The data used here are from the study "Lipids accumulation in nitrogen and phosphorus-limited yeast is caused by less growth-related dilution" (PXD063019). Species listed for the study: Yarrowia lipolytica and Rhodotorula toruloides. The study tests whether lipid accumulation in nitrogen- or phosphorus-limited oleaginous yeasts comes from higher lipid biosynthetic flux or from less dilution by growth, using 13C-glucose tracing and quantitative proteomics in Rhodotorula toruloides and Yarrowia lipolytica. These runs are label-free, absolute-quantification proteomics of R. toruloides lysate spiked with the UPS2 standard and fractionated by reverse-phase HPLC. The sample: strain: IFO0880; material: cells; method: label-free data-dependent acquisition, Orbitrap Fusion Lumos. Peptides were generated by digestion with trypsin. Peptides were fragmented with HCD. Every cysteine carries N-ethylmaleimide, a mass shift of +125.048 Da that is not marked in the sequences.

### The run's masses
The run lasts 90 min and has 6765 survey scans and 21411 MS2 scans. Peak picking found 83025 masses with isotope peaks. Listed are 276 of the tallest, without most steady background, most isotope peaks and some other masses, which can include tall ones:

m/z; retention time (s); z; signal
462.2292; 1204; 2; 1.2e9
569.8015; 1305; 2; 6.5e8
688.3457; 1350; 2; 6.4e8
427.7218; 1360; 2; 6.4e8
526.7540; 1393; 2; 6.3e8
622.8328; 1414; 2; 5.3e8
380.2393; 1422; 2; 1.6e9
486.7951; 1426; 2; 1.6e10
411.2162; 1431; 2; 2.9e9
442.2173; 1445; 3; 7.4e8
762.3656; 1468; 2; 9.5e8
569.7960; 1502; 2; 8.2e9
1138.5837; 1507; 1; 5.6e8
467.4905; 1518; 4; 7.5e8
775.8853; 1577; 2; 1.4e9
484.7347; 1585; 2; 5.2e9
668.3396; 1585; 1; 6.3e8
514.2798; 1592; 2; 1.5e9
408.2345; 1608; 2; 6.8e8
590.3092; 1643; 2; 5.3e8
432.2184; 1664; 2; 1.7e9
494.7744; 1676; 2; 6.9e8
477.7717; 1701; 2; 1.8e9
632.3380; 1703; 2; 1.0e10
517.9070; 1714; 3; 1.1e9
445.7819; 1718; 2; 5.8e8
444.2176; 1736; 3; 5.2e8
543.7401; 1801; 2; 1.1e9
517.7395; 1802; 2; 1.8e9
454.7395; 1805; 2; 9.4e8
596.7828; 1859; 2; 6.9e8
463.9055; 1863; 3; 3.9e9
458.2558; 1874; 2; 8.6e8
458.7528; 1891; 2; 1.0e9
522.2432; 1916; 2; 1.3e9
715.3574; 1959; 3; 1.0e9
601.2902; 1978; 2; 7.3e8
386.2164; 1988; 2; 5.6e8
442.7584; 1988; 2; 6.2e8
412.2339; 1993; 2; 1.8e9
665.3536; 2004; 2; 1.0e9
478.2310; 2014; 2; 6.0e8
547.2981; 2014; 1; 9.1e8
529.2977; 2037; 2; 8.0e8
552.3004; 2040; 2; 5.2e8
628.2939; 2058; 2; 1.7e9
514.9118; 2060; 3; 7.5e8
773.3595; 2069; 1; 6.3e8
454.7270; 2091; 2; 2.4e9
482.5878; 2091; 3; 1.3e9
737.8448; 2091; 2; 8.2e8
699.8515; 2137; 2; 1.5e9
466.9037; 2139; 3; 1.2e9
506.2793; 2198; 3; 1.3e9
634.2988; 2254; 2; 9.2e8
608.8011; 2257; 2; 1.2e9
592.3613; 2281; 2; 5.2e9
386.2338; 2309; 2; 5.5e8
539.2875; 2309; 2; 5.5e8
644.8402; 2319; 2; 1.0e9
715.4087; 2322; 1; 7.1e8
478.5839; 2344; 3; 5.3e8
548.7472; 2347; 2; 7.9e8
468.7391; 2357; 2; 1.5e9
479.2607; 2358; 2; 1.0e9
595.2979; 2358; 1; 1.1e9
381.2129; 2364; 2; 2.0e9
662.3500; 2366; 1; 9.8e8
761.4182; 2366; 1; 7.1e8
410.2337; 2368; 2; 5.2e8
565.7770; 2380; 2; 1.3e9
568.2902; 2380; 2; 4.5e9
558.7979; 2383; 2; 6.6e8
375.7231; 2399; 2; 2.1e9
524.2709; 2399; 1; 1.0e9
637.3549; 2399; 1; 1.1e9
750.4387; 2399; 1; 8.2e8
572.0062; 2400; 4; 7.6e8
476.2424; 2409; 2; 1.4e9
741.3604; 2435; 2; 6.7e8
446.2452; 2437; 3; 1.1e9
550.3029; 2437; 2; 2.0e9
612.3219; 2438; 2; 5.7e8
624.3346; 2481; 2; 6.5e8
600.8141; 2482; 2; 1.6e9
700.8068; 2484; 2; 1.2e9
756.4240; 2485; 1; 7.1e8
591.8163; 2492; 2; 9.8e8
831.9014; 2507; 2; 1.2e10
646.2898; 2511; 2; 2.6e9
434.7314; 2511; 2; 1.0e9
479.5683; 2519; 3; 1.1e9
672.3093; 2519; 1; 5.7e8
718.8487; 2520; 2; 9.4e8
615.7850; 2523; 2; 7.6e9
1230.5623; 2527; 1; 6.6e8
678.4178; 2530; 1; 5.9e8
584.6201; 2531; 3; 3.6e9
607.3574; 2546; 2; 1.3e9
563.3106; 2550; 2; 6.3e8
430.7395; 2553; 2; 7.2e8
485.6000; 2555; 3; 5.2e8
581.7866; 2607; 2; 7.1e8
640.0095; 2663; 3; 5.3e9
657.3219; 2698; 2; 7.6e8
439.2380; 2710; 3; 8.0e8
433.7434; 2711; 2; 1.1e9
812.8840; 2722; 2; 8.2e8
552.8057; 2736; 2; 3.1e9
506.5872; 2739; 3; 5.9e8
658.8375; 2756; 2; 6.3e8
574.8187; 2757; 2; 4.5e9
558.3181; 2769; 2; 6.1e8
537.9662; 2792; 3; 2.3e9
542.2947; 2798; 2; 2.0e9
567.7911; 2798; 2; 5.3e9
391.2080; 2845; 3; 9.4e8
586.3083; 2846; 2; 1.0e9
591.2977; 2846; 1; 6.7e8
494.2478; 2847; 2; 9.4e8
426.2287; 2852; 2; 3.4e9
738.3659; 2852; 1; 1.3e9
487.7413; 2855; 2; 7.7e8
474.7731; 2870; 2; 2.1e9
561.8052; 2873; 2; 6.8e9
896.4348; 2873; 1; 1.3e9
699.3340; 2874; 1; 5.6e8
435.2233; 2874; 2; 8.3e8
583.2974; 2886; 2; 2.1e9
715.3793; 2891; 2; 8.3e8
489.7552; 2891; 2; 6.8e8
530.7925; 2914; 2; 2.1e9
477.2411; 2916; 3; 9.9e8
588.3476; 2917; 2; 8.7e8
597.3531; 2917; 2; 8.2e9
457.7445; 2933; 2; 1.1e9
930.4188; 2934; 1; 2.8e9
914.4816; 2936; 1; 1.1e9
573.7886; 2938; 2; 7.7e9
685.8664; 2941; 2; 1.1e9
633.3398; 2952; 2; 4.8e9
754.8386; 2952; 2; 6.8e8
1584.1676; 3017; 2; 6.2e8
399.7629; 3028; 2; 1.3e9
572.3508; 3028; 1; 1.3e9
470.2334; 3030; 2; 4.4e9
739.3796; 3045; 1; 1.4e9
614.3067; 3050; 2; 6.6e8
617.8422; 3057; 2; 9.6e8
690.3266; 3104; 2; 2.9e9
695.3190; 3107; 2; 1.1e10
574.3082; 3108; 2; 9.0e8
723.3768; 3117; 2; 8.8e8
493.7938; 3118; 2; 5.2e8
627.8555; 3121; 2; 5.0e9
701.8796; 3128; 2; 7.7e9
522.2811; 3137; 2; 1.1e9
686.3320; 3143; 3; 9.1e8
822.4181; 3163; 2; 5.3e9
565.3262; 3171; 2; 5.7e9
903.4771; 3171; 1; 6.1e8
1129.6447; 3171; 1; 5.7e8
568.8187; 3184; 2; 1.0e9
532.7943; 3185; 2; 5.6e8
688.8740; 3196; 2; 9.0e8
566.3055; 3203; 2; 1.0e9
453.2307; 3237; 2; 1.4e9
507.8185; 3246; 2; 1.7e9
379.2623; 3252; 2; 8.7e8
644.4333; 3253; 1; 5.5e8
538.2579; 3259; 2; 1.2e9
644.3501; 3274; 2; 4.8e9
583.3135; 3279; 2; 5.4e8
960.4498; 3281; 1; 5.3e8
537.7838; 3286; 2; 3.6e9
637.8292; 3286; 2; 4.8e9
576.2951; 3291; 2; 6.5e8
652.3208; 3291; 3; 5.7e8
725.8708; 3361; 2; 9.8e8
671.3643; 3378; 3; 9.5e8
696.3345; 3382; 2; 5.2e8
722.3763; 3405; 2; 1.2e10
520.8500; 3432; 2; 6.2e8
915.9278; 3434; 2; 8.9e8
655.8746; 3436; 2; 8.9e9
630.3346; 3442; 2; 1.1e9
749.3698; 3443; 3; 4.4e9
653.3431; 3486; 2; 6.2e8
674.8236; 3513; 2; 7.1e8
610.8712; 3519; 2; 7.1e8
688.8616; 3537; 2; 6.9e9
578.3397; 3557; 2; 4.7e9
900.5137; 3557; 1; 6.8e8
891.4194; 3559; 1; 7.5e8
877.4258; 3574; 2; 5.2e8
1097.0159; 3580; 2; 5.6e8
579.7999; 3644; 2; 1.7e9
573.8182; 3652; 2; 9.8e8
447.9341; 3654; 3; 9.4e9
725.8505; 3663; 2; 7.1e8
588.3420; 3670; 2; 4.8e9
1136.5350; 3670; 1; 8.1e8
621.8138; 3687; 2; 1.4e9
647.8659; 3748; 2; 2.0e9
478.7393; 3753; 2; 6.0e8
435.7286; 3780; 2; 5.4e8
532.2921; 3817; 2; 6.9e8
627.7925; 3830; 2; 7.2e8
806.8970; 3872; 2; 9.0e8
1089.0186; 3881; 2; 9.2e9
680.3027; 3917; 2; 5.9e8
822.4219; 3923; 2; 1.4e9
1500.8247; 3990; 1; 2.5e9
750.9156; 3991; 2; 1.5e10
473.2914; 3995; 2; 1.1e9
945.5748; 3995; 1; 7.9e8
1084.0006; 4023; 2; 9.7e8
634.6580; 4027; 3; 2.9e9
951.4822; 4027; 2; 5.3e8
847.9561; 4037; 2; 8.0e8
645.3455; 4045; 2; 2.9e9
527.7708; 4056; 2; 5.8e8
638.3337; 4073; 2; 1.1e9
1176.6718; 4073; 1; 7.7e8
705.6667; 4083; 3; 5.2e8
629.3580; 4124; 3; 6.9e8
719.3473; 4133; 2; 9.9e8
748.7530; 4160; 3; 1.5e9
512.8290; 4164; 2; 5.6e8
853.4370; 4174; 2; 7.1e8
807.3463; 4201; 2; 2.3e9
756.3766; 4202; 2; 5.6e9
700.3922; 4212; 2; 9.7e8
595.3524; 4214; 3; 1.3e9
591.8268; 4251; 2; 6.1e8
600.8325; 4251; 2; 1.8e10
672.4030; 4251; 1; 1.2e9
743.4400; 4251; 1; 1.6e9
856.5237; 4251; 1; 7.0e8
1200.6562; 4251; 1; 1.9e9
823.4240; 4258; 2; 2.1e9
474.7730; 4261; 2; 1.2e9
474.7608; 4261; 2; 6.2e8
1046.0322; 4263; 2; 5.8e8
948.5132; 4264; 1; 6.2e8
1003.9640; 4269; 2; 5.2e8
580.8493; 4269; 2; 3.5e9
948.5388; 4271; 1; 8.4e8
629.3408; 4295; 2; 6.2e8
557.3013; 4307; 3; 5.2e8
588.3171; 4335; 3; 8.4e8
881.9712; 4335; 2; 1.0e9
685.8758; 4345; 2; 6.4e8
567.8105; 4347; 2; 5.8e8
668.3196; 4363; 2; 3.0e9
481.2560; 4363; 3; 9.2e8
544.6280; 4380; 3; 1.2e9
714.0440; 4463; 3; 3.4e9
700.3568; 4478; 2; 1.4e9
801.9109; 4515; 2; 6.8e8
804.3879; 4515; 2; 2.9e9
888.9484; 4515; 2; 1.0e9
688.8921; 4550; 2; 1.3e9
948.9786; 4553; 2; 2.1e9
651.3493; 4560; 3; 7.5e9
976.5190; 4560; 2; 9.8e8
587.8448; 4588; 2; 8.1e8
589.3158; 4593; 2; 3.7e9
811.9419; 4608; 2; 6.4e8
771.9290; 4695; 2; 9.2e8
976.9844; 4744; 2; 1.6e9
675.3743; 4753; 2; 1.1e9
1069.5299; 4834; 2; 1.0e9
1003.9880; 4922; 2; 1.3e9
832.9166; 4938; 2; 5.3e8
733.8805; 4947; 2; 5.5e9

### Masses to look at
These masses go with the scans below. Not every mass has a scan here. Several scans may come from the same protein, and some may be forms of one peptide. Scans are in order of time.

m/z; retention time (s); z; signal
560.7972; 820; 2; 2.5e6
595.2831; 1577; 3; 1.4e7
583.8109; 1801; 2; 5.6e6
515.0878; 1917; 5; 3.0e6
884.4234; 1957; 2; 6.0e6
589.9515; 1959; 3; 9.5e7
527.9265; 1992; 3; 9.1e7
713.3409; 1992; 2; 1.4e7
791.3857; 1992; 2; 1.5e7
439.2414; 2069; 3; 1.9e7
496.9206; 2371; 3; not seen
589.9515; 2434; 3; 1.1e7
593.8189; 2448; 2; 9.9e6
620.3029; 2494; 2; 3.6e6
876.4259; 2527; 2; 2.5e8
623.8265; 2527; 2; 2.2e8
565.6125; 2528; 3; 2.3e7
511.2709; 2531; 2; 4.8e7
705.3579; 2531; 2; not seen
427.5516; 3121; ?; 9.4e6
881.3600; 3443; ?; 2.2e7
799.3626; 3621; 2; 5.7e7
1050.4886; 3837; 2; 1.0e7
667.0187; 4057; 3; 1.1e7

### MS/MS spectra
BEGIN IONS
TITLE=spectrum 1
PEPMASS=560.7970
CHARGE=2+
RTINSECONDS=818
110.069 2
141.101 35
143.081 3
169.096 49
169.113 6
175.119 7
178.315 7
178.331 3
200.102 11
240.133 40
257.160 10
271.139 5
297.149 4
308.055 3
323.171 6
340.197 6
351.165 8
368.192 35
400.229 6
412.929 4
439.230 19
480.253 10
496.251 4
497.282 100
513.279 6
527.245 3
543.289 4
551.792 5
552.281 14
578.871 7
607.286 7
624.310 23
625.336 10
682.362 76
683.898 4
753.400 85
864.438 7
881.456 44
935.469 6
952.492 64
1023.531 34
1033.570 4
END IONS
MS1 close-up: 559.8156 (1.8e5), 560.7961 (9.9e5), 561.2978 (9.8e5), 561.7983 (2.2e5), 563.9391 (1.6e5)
Fragment ions: a2 at 141.101 | int AA at 143.081 | b2 at 169.096 | y1 at 175.119 | int AQ at 200.102 | b3 at 240.133 | int AAQ at 271.139 | int QPP at 323.171 | a4 at 340.197 | b4-NH3 at 351.165 | b4 at 368.192 | y3 at 400.229 | b5 at 439.230 | y4-NH3 at 480.253 | b6 at 496.251 | y4 at 497.282 | p-H2O++ at 551.792 | p-NH3++ at 552.281 | b7-NH3 at 607.286 | b7 at 624.310 | y5 at 625.336 | y6 at 682.362 | y7 at 753.400 | y8-NH3 at 864.438 | y8 at 881.456 | y9-NH3 at 935.469 | y9 at 952.492 | y10 at 1023.531
Sequences that fit:
1. PAAQAGQPPQR 0.99
From: Polyadenylate-binding protein (AAT19DRAFT_14549, A0A2T0A8G4)

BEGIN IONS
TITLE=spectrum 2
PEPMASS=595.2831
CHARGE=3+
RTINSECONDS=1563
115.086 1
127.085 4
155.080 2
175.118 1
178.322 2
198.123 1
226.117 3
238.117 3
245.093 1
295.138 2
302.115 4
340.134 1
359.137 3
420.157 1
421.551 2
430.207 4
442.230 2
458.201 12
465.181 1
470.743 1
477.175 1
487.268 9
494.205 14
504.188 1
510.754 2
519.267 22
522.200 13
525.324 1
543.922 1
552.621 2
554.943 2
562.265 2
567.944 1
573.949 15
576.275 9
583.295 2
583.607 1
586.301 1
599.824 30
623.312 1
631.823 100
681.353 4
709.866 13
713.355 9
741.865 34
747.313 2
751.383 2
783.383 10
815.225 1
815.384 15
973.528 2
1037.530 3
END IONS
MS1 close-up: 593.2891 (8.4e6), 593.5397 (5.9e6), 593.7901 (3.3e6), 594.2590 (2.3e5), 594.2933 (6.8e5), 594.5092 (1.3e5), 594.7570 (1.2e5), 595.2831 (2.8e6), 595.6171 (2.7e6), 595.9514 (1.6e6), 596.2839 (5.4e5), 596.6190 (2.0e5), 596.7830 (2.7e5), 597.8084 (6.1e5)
Fragment ions: a2 at 127.085 | b2 at 155.080 | y1 at 175.118 | int PQ-CO at 198.123 | int PQ at 226.117 | b3-CH4SO at 238.117 | int PM[Oxidation] at 245.093 | b4-CH4SO at 295.138 | b3 at 302.115 | b4 at 359.137 | y8++ at 442.230 | b5-CH4SO at 458.201 | int PM[Oxidation]GY at 465.181 | y9++ at 470.743 | y10-CH4SO++ at 487.268 | a5 at 494.205 | b5-H2O at 504.188 | y10-NH3++ at 510.754 | y10++ at 519.267 | b5 at 522.200 | y4 at 525.324 | y15+++ at 543.922 | p-CH4SO+++ at 573.949 | y16+++ at 576.275 | y11++ at 583.295 | y12-CH4SO++ at 599.824 | y12-NH3++ at 623.312 | y12++ at 631.823 | y13-CH4SO++ at 681.353 | y14-CH4SO++ at 709.866 | y13++ at 713.355 | y14++ at 741.865 | b7 at 747.313 | y15-CH4SO++ at 783.383 | y15++ at 815.384 | y10-CH4SO at 973.528 | y10 at 1037.530
Sequences that fit:
1. GPM[Oxidation]GYPQPGPGGM[Oxidation]PRPR 0.99
From: Polyadenylate-binding protein (AAT19DRAFT_14549, A0A2T0A8G4)

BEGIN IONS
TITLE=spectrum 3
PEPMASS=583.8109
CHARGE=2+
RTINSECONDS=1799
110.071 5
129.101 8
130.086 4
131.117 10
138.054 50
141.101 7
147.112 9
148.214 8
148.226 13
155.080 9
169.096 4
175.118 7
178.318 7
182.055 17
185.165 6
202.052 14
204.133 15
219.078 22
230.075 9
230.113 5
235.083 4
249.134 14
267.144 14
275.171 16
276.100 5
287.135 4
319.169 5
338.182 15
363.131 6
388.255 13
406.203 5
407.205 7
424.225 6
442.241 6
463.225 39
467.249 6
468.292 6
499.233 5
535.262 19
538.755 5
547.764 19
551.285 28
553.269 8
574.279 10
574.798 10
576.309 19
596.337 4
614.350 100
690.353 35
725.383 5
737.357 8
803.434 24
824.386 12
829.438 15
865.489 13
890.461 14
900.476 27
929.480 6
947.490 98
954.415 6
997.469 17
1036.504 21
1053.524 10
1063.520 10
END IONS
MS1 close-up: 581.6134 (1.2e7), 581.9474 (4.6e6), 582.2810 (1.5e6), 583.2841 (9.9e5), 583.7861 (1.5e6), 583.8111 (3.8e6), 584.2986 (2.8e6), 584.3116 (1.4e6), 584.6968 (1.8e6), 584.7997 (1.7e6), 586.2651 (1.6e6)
Fragment ions: imm(H) at 110.071 | y1-H2O at 129.101 | y1-NH3 at 130.086 | y1 at 147.112 | y2 at 204.133 | b2-H2O at 249.134 | b2 at 267.144 | y3 at 275.171 | int ASQ at 287.135 | b3 at 338.182 | y4 at 388.255 | b4-H2O at 407.205 | b5-H2O at 535.262 | b5 at 553.269 | p-H2O++ at 574.798 | y6-H2O at 596.337 | y6 at 614.350 | y7-NH3 at 725.383 | y8 at 829.438 | y9 at 900.476 | y10-NH3 at 1036.504 | y10 at 1053.524
Sequences that fit:
1. IH[Oxidation]ASQPELAGK 0.90
From: Polyadenylate-binding protein (AAT19DRAFT_14549, A0A2T0A8G4)

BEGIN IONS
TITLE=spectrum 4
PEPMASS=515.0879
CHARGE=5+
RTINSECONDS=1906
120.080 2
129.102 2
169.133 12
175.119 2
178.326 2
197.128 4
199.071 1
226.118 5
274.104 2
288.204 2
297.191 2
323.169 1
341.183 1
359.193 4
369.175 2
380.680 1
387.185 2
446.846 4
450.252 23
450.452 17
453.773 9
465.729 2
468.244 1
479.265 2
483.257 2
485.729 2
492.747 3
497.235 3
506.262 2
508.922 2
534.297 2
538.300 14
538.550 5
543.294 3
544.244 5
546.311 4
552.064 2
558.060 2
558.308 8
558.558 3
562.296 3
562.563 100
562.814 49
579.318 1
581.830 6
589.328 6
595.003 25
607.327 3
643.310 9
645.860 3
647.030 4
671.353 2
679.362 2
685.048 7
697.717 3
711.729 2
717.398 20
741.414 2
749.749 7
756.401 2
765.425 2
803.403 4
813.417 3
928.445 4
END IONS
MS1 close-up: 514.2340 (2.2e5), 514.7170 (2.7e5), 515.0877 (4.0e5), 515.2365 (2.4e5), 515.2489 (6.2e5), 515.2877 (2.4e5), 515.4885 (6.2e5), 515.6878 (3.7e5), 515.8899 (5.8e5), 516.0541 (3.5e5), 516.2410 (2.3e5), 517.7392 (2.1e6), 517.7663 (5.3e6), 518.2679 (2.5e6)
Fragment ions: y1 at 175.119 | b3 at 226.118 | int QPP at 323.169 | y7++ at 453.773 | y9++ at 546.311 | int PVPPNG at 562.296 | y10++ at 581.830 | y16+++ at 595.003 | y11++ at 645.860 | y18+++ at 647.030 | y19+++ at 685.048 | y20+++ at 717.398 | y21+++ at 749.749 | y14++ at 765.425
Sequences that fit:
1. GAPVPPNGVPRPAAQAGQPPQRRPR 0.99
From: Polyadenylate-binding protein (AAT19DRAFT_14549, A0A2T0A8G4)

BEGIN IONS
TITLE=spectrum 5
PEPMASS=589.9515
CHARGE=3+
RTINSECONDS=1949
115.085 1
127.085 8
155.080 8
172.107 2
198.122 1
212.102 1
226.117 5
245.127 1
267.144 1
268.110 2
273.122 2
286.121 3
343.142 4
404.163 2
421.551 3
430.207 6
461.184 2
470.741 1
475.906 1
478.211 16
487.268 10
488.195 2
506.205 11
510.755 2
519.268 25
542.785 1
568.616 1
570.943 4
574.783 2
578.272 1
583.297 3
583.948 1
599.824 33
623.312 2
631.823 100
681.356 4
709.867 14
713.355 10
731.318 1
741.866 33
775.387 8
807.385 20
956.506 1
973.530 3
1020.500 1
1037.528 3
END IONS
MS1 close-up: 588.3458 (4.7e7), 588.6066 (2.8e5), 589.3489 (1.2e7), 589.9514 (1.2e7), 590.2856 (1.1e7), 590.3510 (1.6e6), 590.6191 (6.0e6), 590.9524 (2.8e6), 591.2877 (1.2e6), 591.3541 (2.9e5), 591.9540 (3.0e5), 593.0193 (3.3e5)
Compared with scan 2, the neutral mass is about 15.99 Da lighter. Shared peaks include scan 2's b2, y9++, y10, y10++, y11++, y12++, y13++ and y14++. Shifted by that mass, divided by the ion's charge: that scan's b3 to 286.121, b4 to 343.142, b5 to 506.205, b7 to 731.318, y15++ to 807.385.
Fragment ions: a2 at 127.085 | b2 at 155.080 | int PQ-CO at 198.122 | int GPG at 212.102 | int PQ at 226.117 | b3-H2O at 268.110 | b3 at 286.121 | b4 at 343.142 | y9++ at 470.741 | a5 at 478.211 | y10-CH4SO++ at 487.268 | b5-H2O at 488.195 | b5 at 506.205 | y10-NH3++ at 510.755 | y10++ at 519.268 | p-CH4SO+++ at 568.616 | y16+++ at 570.943 | y11-NH3++ at 574.783 | y11++ at 583.297 | p-H2O+++ at 583.948 | y12-CH4SO++ at 599.824 | y12-NH3++ at 623.312 | y12++ at 631.823 | y13-CH4SO++ at 681.356 | y14-CH4SO++ at 709.867 | y13++ at 713.355 | b7 at 731.318 | y14++ at 741.866 | y15-CH4SO++ at 775.387 | y15++ at 807.385 | y10-CH4SO at 973.530 | y10-NH3 at 1020.500 | y10 at 1037.528
Sequences that fit:
1. GPMGYPQPGPGGM[Oxidation]PRPR 0.90
From: Polyadenylate-binding protein (AAT19DRAFT_14549, A0A2T0A8G4)

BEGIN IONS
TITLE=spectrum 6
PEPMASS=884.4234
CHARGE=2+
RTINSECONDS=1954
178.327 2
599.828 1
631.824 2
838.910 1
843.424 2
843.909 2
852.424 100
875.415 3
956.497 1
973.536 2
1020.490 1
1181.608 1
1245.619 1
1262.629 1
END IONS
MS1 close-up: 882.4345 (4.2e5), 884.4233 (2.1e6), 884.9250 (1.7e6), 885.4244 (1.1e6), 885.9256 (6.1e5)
Fragment ions: y12-CH4SO++ at 599.828 | y12++ at 631.824 | p-CH4SO++ at 852.424 | p-H2O++ at 875.415 | y10-CH4SO at 973.536 | y10-NH3 at 1020.490 | y12-NH3 at 1245.619 | y12 at 1262.629
Sequences that fit:
1. GPMGYPQPGPGGM[Oxidation]PRPR 0.60
From: Polyadenylate-binding protein (AAT19DRAFT_14549, A0A2T0A8G4), if the peptide is right

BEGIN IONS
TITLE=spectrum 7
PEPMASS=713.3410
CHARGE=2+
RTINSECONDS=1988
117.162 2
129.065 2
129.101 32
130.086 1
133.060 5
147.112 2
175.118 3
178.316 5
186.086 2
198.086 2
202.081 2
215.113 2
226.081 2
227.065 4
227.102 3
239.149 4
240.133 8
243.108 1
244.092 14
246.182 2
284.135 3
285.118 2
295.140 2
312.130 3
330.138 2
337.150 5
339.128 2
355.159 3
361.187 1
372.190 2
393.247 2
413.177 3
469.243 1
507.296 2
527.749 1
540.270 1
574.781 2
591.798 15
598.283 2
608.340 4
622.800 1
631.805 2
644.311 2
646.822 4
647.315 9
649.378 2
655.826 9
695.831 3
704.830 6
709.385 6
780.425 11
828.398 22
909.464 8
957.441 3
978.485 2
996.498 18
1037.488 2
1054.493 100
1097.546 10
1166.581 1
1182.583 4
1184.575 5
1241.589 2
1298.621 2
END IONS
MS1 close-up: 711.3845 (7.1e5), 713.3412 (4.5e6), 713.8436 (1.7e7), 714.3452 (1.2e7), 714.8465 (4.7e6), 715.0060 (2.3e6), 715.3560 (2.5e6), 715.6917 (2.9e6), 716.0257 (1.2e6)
Fragment ions: y1 at 175.118 | b2-H2O at 226.081 | b2-NH3 at 227.065 | int PE at 227.102 | b2 at 244.092 | b3-NH3 at 355.159 | y3 at 361.187 | b3 at 372.190 | b4 at 469.243 | y9++ at 527.749 | y10++ at 591.798 | b5 at 598.283 | y5 at 644.311 | y11-H2O++ at 646.822 | y11-NH3++ at 647.315 | y11++ at 655.826 | p-NH3++ at 704.830 | y7 at 828.398 | y8 at 957.441 | y9 at 1054.493 | y10 at 1182.583
Sequences that fit:
1. DQKPEPSPWGER 0.99
From: Arp2/3 complex 41 kDa subunit (FGENESH: predicted gene_9.116, A0A0K3CGT4)

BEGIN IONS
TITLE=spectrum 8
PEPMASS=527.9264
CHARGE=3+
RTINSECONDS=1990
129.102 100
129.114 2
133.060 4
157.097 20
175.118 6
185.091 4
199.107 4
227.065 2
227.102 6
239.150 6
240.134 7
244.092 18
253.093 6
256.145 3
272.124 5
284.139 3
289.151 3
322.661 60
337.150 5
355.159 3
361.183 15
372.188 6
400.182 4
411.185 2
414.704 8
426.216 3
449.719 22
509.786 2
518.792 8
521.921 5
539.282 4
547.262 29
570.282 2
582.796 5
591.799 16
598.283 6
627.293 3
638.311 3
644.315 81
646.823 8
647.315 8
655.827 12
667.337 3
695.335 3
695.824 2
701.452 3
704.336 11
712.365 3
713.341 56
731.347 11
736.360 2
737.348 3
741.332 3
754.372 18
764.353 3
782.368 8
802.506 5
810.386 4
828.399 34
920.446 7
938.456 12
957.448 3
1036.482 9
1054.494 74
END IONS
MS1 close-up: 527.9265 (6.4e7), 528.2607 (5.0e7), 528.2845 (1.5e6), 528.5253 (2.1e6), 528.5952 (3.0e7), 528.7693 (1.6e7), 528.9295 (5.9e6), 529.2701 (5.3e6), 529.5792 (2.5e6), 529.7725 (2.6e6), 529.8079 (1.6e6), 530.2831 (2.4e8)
Compared with scan 7, this peptide measures about 156.09 Da heavier. The two peak together, so the shorter may have broken off the longer in the ion source. The peaks in common include scan 7's y1, y3, y5, y7, y8, y9, y10++ and y11++. Moved by the same mass: scan 7's b2 to 400.182 (b4 here), b5 to 754.372 (b7 here).
Fragment ions: a2 at 129.102 | imm(R) at 129.114 | b2 at 157.097 | y1 at 175.118 | int PS at 185.091 | int PE-CO at 199.107 | int PE at 227.102 | int DQ at 244.092 | int PW-CO at 256.145 | b3 at 272.124 | int PW at 284.139 | y5++ at 322.661 | y3 at 361.183 | a4 at 372.188 | b4 at 400.182 | int PEPS at 411.185 | y7++ at 414.704 | b8++ at 426.216 | p-H2O+++ at 521.921 | y4 at 547.262 | y10-H2O++ at 582.796 | y10++ at 591.799 | y5-NH3 at 627.293 | y5 at 644.315 | y11-H2O++ at 646.823 | y11-NH3++ at 647.315 | y11++ at 655.827 | b13-NH3++ at 695.824 | b13++ at 704.336 | y12++ at 713.341 | y6 at 731.347 | b7-H2O at 736.360 | b7-NH3 at 737.348 | b7 at 754.372 | y7-H2O at 810.386 | y7 at 828.399 | b9-H2O at 920.446 | b9 at 938.456 | y8 at 957.448 | y9-H2O at 1036.482 | y9 at 1054.494
Sequences that fit:
1. GVDQKPEPSPWGER 0.99
From: Arp2/3 complex 41 kDa subunit (FGENESH: predicted gene_9.116, A0A0K3CGT4)

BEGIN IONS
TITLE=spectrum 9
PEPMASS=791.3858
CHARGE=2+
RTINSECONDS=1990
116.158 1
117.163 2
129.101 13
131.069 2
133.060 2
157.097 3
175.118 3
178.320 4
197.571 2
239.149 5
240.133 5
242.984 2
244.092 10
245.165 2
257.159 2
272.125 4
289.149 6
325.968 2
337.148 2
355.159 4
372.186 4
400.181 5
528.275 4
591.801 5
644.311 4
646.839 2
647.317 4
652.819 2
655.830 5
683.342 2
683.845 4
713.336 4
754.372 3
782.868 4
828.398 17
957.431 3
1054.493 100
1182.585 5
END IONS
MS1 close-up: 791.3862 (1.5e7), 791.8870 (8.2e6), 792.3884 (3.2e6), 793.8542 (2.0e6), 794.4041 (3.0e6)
Same neutral mass as scan 8, in a different charge state and at about the same time. Shared peaks include that scan's y1, y5, y7, y8, y9, y10++, y11++ and y12++.
Fragment ions: a2 at 129.101 | b2 at 157.097 | y1 at 175.118 | int DQ at 244.092 | int QK at 257.159 | b3 at 272.125 | a4 at 372.186 | b4 at 400.181 | b5 at 528.275 | y10++ at 591.801 | y5 at 644.311 | y11-NH3++ at 647.317 | y11++ at 655.830 | y12++ at 713.336 | b7 at 754.372 | p-NH3++ at 782.868 | y7 at 828.398 | y8 at 957.431 | y9 at 1054.493 | y10 at 1182.585
Sequences that fit:
1. GVDQKPEPSPWGER 0.99
From: Arp2/3 complex 41 kDa subunit (FGENESH: predicted gene_9.116, A0A0K3CGT4)

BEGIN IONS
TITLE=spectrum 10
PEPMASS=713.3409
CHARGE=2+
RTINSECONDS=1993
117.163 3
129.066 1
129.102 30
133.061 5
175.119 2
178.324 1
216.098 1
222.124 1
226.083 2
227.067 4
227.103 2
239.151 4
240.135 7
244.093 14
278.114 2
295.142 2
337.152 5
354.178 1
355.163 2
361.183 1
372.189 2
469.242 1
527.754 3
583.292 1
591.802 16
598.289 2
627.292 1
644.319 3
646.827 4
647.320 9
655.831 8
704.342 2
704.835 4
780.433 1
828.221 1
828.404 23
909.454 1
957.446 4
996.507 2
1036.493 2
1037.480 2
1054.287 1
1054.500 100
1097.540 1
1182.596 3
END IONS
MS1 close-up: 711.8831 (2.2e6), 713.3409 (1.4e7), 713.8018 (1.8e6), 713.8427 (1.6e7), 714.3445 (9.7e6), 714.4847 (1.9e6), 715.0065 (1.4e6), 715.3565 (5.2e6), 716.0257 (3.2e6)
Same precursor as scan 7 and at about the same time. The peaks in common include scan 7's y5, y7, y8, y9, y9++, y10, y10++ and y11++.
Fragment ions: y1 at 175.119 | a2 at 216.098 | b2-H2O at 226.083 | b2-NH3 at 227.067 | int PE at 227.103 | b2 at 244.093 | b3-H2O at 354.178 | b3-NH3 at 355.163 | y3 at 361.183 | b3 at 372.189 | b4 at 469.242 | y9++ at 527.754 | y10-NH3++ at 583.292 | y10++ at 591.802 | b5 at 598.289 | y5-NH3 at 627.292 | y5 at 644.319 | y11-H2O++ at 646.827 | y11-NH3++ at 647.320 | y11++ at 655.831 | p-H2O++ at 704.342 | p-NH3++ at 704.835 | y7 at 828.404 | y8 at 957.446 | y9-H2O at 1036.493 | y9-NH3 at 1037.480 | y9 at 1054.500 | y10 at 1182.596
Sequences that fit:
1. DQKPEPSPWGER 0.99
From: Arp2/3 complex 41 kDa subunit (FGENESH: predicted gene_9.116, A0A0K3CGT4)

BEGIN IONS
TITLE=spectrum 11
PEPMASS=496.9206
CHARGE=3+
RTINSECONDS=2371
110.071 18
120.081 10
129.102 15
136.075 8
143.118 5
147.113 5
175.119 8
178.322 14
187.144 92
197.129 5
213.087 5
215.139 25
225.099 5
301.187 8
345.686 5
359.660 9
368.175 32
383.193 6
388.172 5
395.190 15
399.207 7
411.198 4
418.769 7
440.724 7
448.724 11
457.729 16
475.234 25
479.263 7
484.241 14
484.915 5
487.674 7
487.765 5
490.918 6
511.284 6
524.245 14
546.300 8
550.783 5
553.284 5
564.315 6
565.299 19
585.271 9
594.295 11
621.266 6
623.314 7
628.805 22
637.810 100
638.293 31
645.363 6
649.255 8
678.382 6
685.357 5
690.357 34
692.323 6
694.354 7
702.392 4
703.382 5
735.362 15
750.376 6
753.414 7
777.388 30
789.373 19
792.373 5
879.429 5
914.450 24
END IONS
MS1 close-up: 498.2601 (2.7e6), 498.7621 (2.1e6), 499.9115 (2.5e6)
Fragment ions: imm(H) at 110.071 | y1 at 175.119 | a2 at 187.144 | b2-H2O at 197.129 | b2 at 215.139 | int HS at 225.099 | y6++ at 345.686 | int SSVH at 411.198 | b9++ at 448.724 | y8++ at 457.729 | p-H2O+++ at 490.918 | y10++ at 550.783 | y11++ at 594.295 | y12-H2O++ at 628.805 | y12++ at 637.810 | y6 at 690.357 | y13++ at 694.354 | y7 at 777.388 | y8 at 914.450
Sequences that fit:
1. TLSSSVHSPSLMSR 0.99
From: Arp2/3 complex 41 kDa subunit (FGENESH: predicted gene_9.116, A0A0K3CGT4)

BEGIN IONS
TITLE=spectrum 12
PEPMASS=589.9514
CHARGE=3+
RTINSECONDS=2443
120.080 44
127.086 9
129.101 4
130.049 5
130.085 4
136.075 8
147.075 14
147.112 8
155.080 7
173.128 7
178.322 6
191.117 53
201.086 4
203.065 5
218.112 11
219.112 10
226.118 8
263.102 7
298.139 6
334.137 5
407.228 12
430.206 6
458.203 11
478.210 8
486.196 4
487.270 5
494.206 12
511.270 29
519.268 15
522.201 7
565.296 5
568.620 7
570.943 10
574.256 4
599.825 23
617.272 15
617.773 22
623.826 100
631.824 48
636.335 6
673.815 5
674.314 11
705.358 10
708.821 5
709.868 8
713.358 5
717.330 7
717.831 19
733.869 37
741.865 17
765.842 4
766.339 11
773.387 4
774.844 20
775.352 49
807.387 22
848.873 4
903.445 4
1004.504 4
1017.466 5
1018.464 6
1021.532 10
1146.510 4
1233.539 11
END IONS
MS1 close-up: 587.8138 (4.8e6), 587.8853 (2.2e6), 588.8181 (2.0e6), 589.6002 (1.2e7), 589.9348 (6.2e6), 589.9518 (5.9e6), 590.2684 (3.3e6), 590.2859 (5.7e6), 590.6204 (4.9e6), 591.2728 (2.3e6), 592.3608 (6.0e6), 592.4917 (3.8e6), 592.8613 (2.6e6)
The same precursor as scan 5, but 8 min later. A modification may sit on another residue here, which would move the fragments between the two sites. Shared peaks include scan 5's b2, y15++ and y16+++.
Fragment ions: a2 at 127.086 | imm(Y) at 136.075 | b2 at 155.080 | b5-CH4SO at 458.203 | a5 at 494.206 | y10++ at 511.270 | b5 at 522.201 | p-CH4SO+++ at 568.620 | y16+++ at 570.943 | y12++ at 623.826 | y13++ at 705.358 | y14++ at 733.869 | y15++ at 807.387 | y10-NH3 at 1004.504 | y10 at 1021.532
Sequences that fit:
1. GPM[Oxidation]GYPQPGPGGMPRPR 0.90
From: Polyadenylate-binding protein (AAT19DRAFT_14549, A0A2T0A8G4)
Apparently also in the isolation window: AFDSLSEDEHAGTPYK, charge 3, m/z 589.60; its peaks: y1 at 147.112 | b2 at 219.112 | b3 at 334.137 | y3 at 407.228 | y5 at 565.296 | y6 at 636.335 | y9 at 1017.466 | y10 at 1146.510 | y11 at 1233.539

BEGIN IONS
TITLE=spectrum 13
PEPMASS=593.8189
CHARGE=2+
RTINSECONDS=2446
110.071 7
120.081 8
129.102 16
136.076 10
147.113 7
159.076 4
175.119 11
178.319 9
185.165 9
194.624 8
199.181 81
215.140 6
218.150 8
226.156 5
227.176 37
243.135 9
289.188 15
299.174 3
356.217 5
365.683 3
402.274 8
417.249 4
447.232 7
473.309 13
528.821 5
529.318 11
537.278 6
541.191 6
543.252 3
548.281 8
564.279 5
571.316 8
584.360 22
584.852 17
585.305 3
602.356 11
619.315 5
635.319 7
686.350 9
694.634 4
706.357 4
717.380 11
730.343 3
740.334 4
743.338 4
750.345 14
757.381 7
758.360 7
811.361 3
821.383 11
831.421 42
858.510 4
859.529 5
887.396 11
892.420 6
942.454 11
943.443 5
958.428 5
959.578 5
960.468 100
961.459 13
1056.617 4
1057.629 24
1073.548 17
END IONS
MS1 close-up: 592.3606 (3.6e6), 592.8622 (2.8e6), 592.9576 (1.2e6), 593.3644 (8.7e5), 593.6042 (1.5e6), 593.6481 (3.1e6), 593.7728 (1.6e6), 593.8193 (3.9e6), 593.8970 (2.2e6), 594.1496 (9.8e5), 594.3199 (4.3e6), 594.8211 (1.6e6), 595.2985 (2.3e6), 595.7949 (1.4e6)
Fragment ions: y1-H2O at 129.102 | y1 at 147.113 | a2 at 199.181 | int LE-CO at 215.140 | y2 at 218.150 | b2 at 227.176 | int LE at 243.135 | y3 at 289.188 | b3 at 356.217 | y4 at 402.274 | y5 at 473.309 | y10++ at 537.278 | p-NH3++ at 585.305 | y6 at 602.356 | y7 at 717.380 | y8 at 831.421 | y9-H2O at 942.454 | y9-NH3 at 943.443 | y9 at 960.468 | y10 at 1073.548
Sequences that fit:
1. LLENDEALAAK 0.99
From: Polyadenylate-binding protein (AAT19DRAFT_14549, A0A2T0A8G4)

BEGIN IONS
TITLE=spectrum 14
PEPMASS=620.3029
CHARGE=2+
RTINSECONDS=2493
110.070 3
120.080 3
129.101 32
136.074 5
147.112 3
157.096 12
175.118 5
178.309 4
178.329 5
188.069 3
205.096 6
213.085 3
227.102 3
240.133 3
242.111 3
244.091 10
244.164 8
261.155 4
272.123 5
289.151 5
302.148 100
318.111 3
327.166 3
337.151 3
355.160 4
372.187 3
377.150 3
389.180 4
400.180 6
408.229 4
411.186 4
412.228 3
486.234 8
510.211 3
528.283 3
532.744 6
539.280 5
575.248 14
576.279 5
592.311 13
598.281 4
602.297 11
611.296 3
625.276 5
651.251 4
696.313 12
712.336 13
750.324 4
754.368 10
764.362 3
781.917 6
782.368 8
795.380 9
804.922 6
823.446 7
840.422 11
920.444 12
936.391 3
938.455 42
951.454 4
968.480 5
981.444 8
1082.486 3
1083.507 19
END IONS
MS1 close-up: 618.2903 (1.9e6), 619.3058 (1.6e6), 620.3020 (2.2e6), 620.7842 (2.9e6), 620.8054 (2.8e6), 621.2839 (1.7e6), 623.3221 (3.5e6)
Relative to scan 9, this peptide measures about 342.17 Da lighter. Shared peaks include that scan's b2, b3, b4 and b7. Moved by the same mass: scan 9's y5 to 302.148 (y2 here), y7 to 486.234 (y4 here), y10 to 840.422 (y7 here).
Fragment ions: a2 at 129.101 | b2 at 157.096 | y1 at 205.096 | int PE at 227.102 | int DQ at 244.091 | b3 at 272.123 | y2 at 302.148 | a4 at 372.187 | y3 at 389.180 | b4 at 400.180 | int PEPS at 411.186 | y4 at 486.234 | p-H2O++ at 611.296 | b7 at 754.368 | y7 at 840.422 | b9-H2O at 920.444 | b9 at 938.455 | y8-NH3 at 951.454 | y8 at 968.480 | y9 at 1083.507
Sequences that fit:
1. GVDQKPEPSPW 0.99
From: Arp2/3 complex 41 kDa subunit (FGENESH: predicted gene_9.116, A0A0K3CGT4)

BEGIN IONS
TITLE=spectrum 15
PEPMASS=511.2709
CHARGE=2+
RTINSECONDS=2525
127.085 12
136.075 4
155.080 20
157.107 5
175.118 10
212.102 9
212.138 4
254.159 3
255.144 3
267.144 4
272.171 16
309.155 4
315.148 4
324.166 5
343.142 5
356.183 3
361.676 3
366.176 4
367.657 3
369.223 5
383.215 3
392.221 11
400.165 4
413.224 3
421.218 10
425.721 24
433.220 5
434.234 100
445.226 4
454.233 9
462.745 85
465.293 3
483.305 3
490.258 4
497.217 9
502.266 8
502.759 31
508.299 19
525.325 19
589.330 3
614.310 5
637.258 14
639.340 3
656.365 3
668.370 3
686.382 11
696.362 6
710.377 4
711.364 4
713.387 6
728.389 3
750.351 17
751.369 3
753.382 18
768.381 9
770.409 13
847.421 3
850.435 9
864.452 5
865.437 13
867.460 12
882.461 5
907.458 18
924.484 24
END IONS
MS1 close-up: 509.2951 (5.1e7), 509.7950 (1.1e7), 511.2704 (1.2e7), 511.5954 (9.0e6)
Against scan 2, the neutral mass is about 762.30 Da lighter. Recurring here: that scan's y1 and y4. Moved by the same mass, divided by the ion's charge: scan 2's y15++ to 434.234 (y8++ here).
Fragment ions: a2 at 127.085 | b2 at 155.080 | y1-H2O at 157.107 | y1 at 175.118 | int GPG at 212.102 | y2-H2O at 254.159 | y2-NH3 at 255.144 | y2 at 272.171 | b4 at 309.155 | int PGGM at 343.142 | b5 at 366.176 | y8-NH3++ at 425.721 | y8++ at 434.234 | y9-NH3++ at 454.233 | y9++ at 462.745 | b6 at 497.217 | p-H2O++ at 502.266 | p-NH3++ at 502.759 | y4-NH3 at 508.299 | y4 at 525.325 | y5-NH3 at 639.340 | y5 at 656.365 | y6-NH3 at 696.362 | y6 at 713.387 | y7-NH3 at 753.382 | y7 at 770.409 | b9 at 847.421 | y8-NH3 at 850.435 | y8 at 867.460 | y9-NH3 at 907.458 | y9 at 924.484
Sequences that fit:
1. PGPGGMPRPR 0.99
From: Polyadenylate-binding protein (AAT19DRAFT_14549, A0A2T0A8G4)

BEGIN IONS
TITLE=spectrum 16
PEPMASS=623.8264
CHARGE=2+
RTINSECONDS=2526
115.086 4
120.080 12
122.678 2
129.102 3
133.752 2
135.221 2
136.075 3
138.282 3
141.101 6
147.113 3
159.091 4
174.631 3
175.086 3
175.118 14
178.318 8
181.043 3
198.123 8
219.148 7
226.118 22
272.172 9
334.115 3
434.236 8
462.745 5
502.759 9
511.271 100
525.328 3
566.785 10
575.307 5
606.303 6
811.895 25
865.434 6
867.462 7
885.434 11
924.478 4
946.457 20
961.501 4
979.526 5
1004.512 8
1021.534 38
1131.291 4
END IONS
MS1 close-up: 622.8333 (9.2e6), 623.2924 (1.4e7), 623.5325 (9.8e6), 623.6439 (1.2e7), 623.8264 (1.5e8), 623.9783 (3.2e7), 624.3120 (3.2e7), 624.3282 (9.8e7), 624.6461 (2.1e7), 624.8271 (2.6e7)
Relative to scan 15, the neutral mass is about 225.11 Da heavier. The peaks in common include that scan's y1, y2, y4, y8, y8++, y9 and y9++.
Fragment ions: y1 at 175.118 | a2 at 198.123 | b2 at 226.118 | y2 at 272.172 | y8++ at 434.236 | y9++ at 462.745 | y10-NH3++ at 502.759 | y10++ at 511.271 | y4 at 525.328 | y11-NH3++ at 566.785 | y11++ at 575.307 | y8 at 867.462 | y9 at 924.478 | y10-NH3 at 1004.512 | y10 at 1021.534
Sequences that fit:
1. PQPGPGGMPRPR 0.99
From: Polyadenylate-binding protein (AAT19DRAFT_14549, A0A2T0A8G4)

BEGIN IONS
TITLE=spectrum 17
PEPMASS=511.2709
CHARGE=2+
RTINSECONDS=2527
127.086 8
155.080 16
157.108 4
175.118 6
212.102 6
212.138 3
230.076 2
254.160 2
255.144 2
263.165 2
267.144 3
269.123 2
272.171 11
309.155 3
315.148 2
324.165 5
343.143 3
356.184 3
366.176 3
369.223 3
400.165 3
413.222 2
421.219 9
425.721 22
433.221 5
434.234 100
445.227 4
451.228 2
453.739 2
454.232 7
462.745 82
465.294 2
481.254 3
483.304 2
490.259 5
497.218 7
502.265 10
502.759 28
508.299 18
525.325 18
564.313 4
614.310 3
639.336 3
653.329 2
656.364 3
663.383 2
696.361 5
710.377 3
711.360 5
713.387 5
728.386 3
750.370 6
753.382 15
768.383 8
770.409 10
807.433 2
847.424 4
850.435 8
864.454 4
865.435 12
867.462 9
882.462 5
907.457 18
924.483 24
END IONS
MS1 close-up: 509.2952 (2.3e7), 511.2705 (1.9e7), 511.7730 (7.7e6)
The same precursor as scan 15 and at about the same time. Recurring here: scan 15's y4, y5, y6, y7, y8, y8++, y9 and y9++.
Fragment ions: a2 at 127.086 | b2 at 155.080 | y1-H2O at 157.108 | y1 at 175.118 | int GPG at 212.102 | y2-H2O at 254.160 | y2-NH3 at 255.144 | int GPGG at 269.123 | y2 at 272.171 | b4 at 309.155 | int PGGM at 343.143 | b5 at 366.176 | y8-NH3++ at 425.721 | y8++ at 434.234 | y9-NH3++ at 454.232 | y9++ at 462.745 | b6 at 497.218 | p-H2O++ at 502.265 | p-NH3++ at 502.759 | y4-NH3 at 508.299 | y4 at 525.325 | y5-NH3 at 639.336 | y5 at 656.364 | y6-NH3 at 696.361 | y6 at 713.387 | b8 at 750.370 | y7-NH3 at 753.382 | y7 at 770.409 | b9 at 847.424 | y8-NH3 at 850.435 | y8 at 867.462 | y9-NH3 at 907.457 | y9 at 924.483
Sequences that fit:
1. PGPGGMPRPR 0.99
From: Polyadenylate-binding protein (AAT19DRAFT_14549, A0A2T0A8G4)

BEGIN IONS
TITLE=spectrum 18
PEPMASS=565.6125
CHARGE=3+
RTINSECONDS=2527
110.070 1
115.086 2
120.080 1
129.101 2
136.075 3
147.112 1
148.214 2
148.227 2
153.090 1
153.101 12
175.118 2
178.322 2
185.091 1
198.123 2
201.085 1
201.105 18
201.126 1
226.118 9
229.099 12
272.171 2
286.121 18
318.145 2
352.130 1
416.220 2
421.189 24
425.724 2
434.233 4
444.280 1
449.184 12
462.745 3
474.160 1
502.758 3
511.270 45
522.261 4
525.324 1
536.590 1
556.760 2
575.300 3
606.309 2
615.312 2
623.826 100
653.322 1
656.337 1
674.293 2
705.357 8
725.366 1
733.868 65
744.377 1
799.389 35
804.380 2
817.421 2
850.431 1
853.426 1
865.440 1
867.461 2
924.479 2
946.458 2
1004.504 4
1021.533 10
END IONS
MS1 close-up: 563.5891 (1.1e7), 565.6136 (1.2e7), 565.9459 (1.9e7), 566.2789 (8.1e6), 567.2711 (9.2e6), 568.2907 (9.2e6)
Against scan 16, the neutral mass is about 448.18 Da heavier. The two peak together, so the shorter may have broken off the longer in the ion source. Recurring here: scan 16's y4, y8, y8++, y9, y9++, y10, y10++ and y11++. Shifted by that mass: scan 16's b2 to 674.293 (b6 here).
Fragment ions: imm(Y) at 136.075 | y1 at 175.118 | int PQ-CO at 198.123 | a2 at 201.105 | int PQ at 226.118 | b2 at 229.099 | y2 at 272.171 | b3 at 286.121 | int GYP at 318.145 | int MGY at 352.130 | a4 at 421.189 | y8-NH3++ at 425.724 | y8++ at 434.233 | b4 at 449.184 | y9++ at 462.745 | y10-NH3++ at 502.758 | y10++ at 511.270 | y4 at 525.324 | y11++ at 575.300 | y12-NH3++ at 615.312 | y12++ at 623.826 | b6 at 674.293 | y13++ at 705.357 | y14++ at 733.868 | y15++ at 799.389 | y8-NH3 at 850.431 | y8 at 867.461 | y9 at 924.479 | y10-NH3 at 1004.504 | y10 at 1021.533
Sequences that fit:
1. PMGYPQPGPGGMPRPR 0.99
From: Polyadenylate-binding protein (AAT19DRAFT_14549, A0A2T0A8G4)

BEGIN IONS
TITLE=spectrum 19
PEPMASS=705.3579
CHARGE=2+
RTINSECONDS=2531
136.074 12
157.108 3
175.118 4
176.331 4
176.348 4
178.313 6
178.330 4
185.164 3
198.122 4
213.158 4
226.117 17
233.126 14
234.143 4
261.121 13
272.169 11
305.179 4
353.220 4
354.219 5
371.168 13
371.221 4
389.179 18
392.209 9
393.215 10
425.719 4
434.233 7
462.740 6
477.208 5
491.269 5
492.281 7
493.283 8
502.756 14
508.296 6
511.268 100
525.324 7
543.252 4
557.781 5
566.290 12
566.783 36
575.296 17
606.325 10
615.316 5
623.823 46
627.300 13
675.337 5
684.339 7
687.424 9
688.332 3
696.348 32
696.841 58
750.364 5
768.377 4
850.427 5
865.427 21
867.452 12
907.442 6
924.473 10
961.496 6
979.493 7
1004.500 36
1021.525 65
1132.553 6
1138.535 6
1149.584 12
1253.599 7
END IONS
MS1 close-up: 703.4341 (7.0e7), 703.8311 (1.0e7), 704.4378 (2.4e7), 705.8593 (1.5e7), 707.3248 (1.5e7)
Against scan 16, the neutral mass is about 163.06 Da heavier. Recurring here: scan 16's y4, y8, y8++, y9, y9++, y10, y10++ and y11++. Moved by the same mass: that scan's b2 to 389.179 (b3 here).
Fragment ions: imm(Y) at 136.074 | y1-H2O at 157.108 | y1 at 175.118 | int PQ-CO at 198.122 | int PQ at 226.117 | a2 at 233.126 | b2 at 261.121 | y2 at 272.169 | b3-H2O at 371.168 | b3 at 389.179 | y8-NH3++ at 425.719 | y8++ at 434.233 | y9++ at 462.740 | y10-NH3++ at 502.756 | y4-NH3 at 508.296 | y10++ at 511.268 | y4 at 525.324 | b5 at 543.252 | y11-NH3++ at 566.783 | y11++ at 575.296 | y12++ at 623.823 | p-H2O++ at 696.348 | p-NH3++ at 696.841 | y8-NH3 at 850.427 | y8 at 867.452 | y9-NH3 at 907.442 | y9 at 924.473 | y10-NH3 at 1004.500 | y10 at 1021.525 | y11-NH3 at 1132.553 | b11 at 1138.535 | y11 at 1149.584
Sequences that fit:
1. YPQPGPGGMPRPR 0.99
From: Polyadenylate-binding protein (AAT19DRAFT_14549, A0A2T0A8G4)

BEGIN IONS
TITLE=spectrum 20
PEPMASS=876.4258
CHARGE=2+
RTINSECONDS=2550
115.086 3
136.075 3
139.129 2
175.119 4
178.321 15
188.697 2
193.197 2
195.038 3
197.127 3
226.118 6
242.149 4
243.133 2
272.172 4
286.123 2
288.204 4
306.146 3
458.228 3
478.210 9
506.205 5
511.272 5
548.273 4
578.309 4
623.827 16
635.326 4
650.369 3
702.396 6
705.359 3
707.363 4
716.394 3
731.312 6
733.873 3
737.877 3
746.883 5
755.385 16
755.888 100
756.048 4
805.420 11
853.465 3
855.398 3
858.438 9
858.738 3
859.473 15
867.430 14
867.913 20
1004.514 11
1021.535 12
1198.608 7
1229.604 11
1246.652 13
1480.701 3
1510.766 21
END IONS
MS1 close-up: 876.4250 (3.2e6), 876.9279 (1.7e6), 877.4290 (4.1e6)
Relative to scan 12, this peptide measures about 16.00 Da lighter. Shared peaks include scan 12's y10, y10++, y12++, y13++ and y14++. Shifted by that mass: scan 12's b5 to 506.205.
Fragment ions: imm(Y) at 136.075 | y1 at 175.119 | y2 at 272.172 | b3 at 286.123 | a5 at 478.210 | b5 at 506.205 | y10++ at 511.272 | y12++ at 623.827 | y13++ at 705.359 | b7 at 731.312 | y14++ at 733.873 | p-H2O++ at 867.430 | p-NH3++ at 867.913 | y10-NH3 at 1004.514 | y10 at 1021.535 | y12-NH3 at 1229.604 | y12 at 1246.652 | b15 at 1480.701
Sequences that fit:
1. GPMGYPQPGPGGMPRPR 0.90
From: Polyadenylate-binding protein (AAT19DRAFT_14549, A0A2T0A8G4)

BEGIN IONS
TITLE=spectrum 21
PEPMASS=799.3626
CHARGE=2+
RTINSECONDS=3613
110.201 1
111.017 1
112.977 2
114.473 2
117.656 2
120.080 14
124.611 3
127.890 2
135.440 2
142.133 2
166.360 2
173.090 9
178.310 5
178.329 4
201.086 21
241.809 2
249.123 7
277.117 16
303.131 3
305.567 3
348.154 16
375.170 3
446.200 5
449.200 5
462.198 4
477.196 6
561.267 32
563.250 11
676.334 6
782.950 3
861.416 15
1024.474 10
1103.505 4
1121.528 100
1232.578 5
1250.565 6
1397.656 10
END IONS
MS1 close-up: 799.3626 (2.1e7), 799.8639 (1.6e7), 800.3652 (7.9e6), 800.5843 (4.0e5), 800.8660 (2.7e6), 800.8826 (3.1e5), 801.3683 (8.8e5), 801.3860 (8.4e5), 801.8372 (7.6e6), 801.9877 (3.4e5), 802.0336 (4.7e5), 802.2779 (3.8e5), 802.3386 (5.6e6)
Fragment ions: imm(F) at 120.080 | a2 at 173.090 | b2 at 201.086 | int EF-CO at 249.123 | int EF at 277.117 | b3 at 348.154 | y2 at 375.170 | int PYGQ at 446.200 | a4 at 449.200 | y3 at 462.198 | b4 at 477.196 | y9++ at 561.267 | y4 at 563.250 | y5 at 676.334 | y7 at 861.416 | y8 at 1024.474 | y9-H2O at 1103.505 | y9 at 1121.528 | y10-H2O at 1232.578 | y10 at 1250.565 | y11 at 1397.656
Sequences that fit:
1. AEFEPYGQITSCK 0.99
From: Polyadenylate-binding protein (AAT19DRAFT_14549, A0A2T0A8G4)

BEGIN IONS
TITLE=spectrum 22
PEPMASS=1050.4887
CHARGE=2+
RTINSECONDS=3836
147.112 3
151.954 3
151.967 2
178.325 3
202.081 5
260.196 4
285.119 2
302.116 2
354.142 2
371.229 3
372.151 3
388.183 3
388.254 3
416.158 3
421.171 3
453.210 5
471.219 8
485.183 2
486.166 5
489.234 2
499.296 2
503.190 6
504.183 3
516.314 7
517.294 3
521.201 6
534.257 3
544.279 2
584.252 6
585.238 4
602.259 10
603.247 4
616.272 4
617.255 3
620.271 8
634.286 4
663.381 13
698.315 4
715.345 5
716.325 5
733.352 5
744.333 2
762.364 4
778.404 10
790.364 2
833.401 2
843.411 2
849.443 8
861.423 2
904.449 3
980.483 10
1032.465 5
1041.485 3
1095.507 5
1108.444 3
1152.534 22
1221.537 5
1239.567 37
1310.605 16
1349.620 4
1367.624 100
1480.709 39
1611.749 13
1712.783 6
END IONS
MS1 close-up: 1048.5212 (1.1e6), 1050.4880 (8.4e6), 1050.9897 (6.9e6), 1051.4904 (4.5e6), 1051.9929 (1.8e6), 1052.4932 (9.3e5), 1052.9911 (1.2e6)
Fragment ions: y1 at 147.112 | int SN at 202.081 | y2 at 260.196 | y3-NH3 at 371.229 | b4 at 388.183 | y3 at 388.254 | b5-H2O at 471.219 | b5 at 489.234 | y4 at 516.314 | b6-H2O at 602.259 | b6-NH3 at 603.247 | b6 at 620.271 | y5 at 663.381 | b7-H2O at 715.345 | b7-NH3 at 716.325 | b7 at 733.352 | y6 at 778.404 | b8 at 790.364 | b9-H2O at 843.411 | y7 at 849.443 | b9 at 861.423 | y8 at 980.483 | p-H2O++ at 1041.485 | y9 at 1095.507 | y10 at 1152.534 | y11-H2O at 1221.537 | y11 at 1239.567 | y12 at 1310.605 | y13-H2O at 1349.620 | y13 at 1367.624 | y14 at 1480.709 | y15 at 1611.749 | y16 at 1712.783
Sequences that fit:
1. VSNSTMIGASGDMADFQQIK 0.99
From: Proteasome subunit beta (FGENESH: predicted gene_2.331, A0A0K3CDR9)

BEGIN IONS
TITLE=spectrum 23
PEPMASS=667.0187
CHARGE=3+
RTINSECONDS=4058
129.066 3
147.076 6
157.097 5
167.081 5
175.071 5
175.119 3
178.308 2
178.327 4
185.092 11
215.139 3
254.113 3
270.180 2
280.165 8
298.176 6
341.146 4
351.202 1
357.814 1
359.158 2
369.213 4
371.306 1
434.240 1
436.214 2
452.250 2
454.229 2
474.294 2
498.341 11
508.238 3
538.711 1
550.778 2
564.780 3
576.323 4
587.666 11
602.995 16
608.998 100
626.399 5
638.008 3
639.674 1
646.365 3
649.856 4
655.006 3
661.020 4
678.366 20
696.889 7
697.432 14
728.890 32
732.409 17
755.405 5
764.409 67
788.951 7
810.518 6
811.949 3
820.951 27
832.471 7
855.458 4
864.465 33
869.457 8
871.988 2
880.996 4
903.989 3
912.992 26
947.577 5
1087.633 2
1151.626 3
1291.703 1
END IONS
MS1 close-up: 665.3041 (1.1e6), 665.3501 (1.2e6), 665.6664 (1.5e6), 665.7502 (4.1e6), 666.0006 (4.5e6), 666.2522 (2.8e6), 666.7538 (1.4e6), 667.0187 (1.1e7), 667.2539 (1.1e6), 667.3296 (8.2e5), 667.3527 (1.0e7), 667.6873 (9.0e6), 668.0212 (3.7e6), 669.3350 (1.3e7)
Fragment ions: a2 at 147.076 | int SP-CO at 157.097 | int SP-H2O at 167.081 | b2 at 175.071 | y1 at 175.119 | int SP at 185.092 | b3-H2O at 254.113 | int PSI-H2O at 280.165 | int PSI at 298.176 | b4-H2O at 341.146 | b4 at 359.158 | int PSIA at 369.213 | b5-H2O at 454.229 | y8++ at 474.294 | y4 at 498.341 | y10++ at 576.323 | y17+++ at 608.998 | y5 at 626.399 | y18+++ at 638.008 | y12-CH4SO++ at 646.365 | y11++ at 649.856 | p-H2O+++ at 661.020 | y12++ at 678.366 | y13-CH4SO++ at 696.889 | y6 at 697.432 | y13++ at 728.890 | y14-CH4SO++ at 732.409 | y14-H2O++ at 755.405 | y14++ at 764.409 | y15-CH4SO++ at 788.951 | y7 at 810.518 | y15-H2O++ at 811.949 | y15++ at 820.951 | y16-CH4SO++ at 832.471 | y16-H2O++ at 855.458 | y16++ at 864.465 | y17-CH4SO++ at 880.996 | y17-H2O++ at 903.989 | y17++ at 912.992 | y8 at 947.577 | y10-CH4SO at 1087.633 | y10 at 1151.626
Sequences that fit:
1. SSPSIATGFGM[Oxidation]HLAQPLLR 0.99
From: Proteasome subunit beta (FGENESH: predicted gene_2.331, A0A0K3CDR9)

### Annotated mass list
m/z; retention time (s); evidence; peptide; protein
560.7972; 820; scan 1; PAAQAGQPPQR; Polyadenylate-binding protein (A0A2T0A8G4)
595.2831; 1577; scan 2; GPM[Oxidation]GYPQPGPGGM[Oxidation]PRPR; Polyadenylate-binding protein (A0A2T0A8G4)
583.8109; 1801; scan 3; IH[Oxidation]ASQPELAGK; Polyadenylate-binding protein (A0A2T0A8G4)
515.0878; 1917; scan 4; GAPVPPNGVPRPAAQAGQPPQRRPR; Polyadenylate-binding protein (A0A2T0A8G4)
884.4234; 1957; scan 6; GPMGYPQPGPGGM[Oxidation]PRPR (uncertain); Polyadenylate-binding protein (A0A2T0A8G4), if the peptide is right
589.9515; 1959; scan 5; GPMGYPQPGPGGM[Oxidation]PRPR; Polyadenylate-binding protein (A0A2T0A8G4)
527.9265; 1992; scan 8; GVDQKPEPSPWGER; Arp2/3 complex 41 kDa subunit (A0A0K3CGT4)
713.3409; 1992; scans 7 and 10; DQKPEPSPWGER; Arp2/3 complex 41 kDa subunit (A0A0K3CGT4)
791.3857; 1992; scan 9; GVDQKPEPSPWGER; Arp2/3 complex 41 kDa subunit (A0A0K3CGT4)
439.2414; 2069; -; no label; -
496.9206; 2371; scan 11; TLSSSVHSPSLMSR; Arp2/3 complex 41 kDa subunit (A0A0K3CGT4)
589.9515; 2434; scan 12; GPM[Oxidation]GYPQPGPGGMPRPR; Polyadenylate-binding protein (A0A2T0A8G4)
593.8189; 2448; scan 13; LLENDEALAAK; Polyadenylate-binding protein (A0A2T0A8G4)
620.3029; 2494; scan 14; GVDQKPEPSPW; Arp2/3 complex 41 kDa subunit (A0A0K3CGT4)
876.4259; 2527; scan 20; GPMGYPQPGPGGMPRPR; Polyadenylate-binding protein (A0A2T0A8G4)
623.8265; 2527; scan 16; PQPGPGGMPRPR; Polyadenylate-binding protein (A0A2T0A8G4)
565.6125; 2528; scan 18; PMGYPQPGPGGMPRPR; Polyadenylate-binding protein (A0A2T0A8G4)
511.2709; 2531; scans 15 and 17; PGPGGMPRPR; Polyadenylate-binding protein (A0A2T0A8G4)
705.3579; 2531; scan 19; YPQPGPGGMPRPR; Polyadenylate-binding protein (A0A2T0A8G4)
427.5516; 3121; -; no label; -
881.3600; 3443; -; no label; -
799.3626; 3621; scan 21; AEFEPYGQITSCK; Polyadenylate-binding protein (A0A2T0A8G4)
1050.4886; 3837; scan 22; VSNSTMIGASGDMADFQQIK; Proteasome subunit beta (A0A0K3CDR9)
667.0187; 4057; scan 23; SSPSIATGFGM[Oxidation]HLAQPLLR; Proteasome subunit beta (A0A0K3CDR9)

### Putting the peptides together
- Scans 1, 2, 3, 4, 5, 12, 13, 15, 16, 17, 18, 19, 20 and 21: 10 peptides of Polyadenylate-binding protein (AAT19DRAFT_14549, A0A2T0A8G4). These scans cover residues 375-387, 488-504, 580-604, 639-649 and 665-675 of its 715 residues. Scan 6 may belong here too.
- Scans 7, 8, 9, 10, 11 and 14: 4 peptides of Arp2/3 complex 41 kDa subunit (FGENESH: predicted gene_9.116, A0A0K3CGT4). These scans cover residues 182-195 and 966-979 of its 1022 residues.
- Scans 22 and 23: 2 peptides of Proteasome subunit beta (FGENESH: predicted gene_2.331, A0A0K3CDR9). These scans cover residues 90-109 and 178-196 of its 275 residues.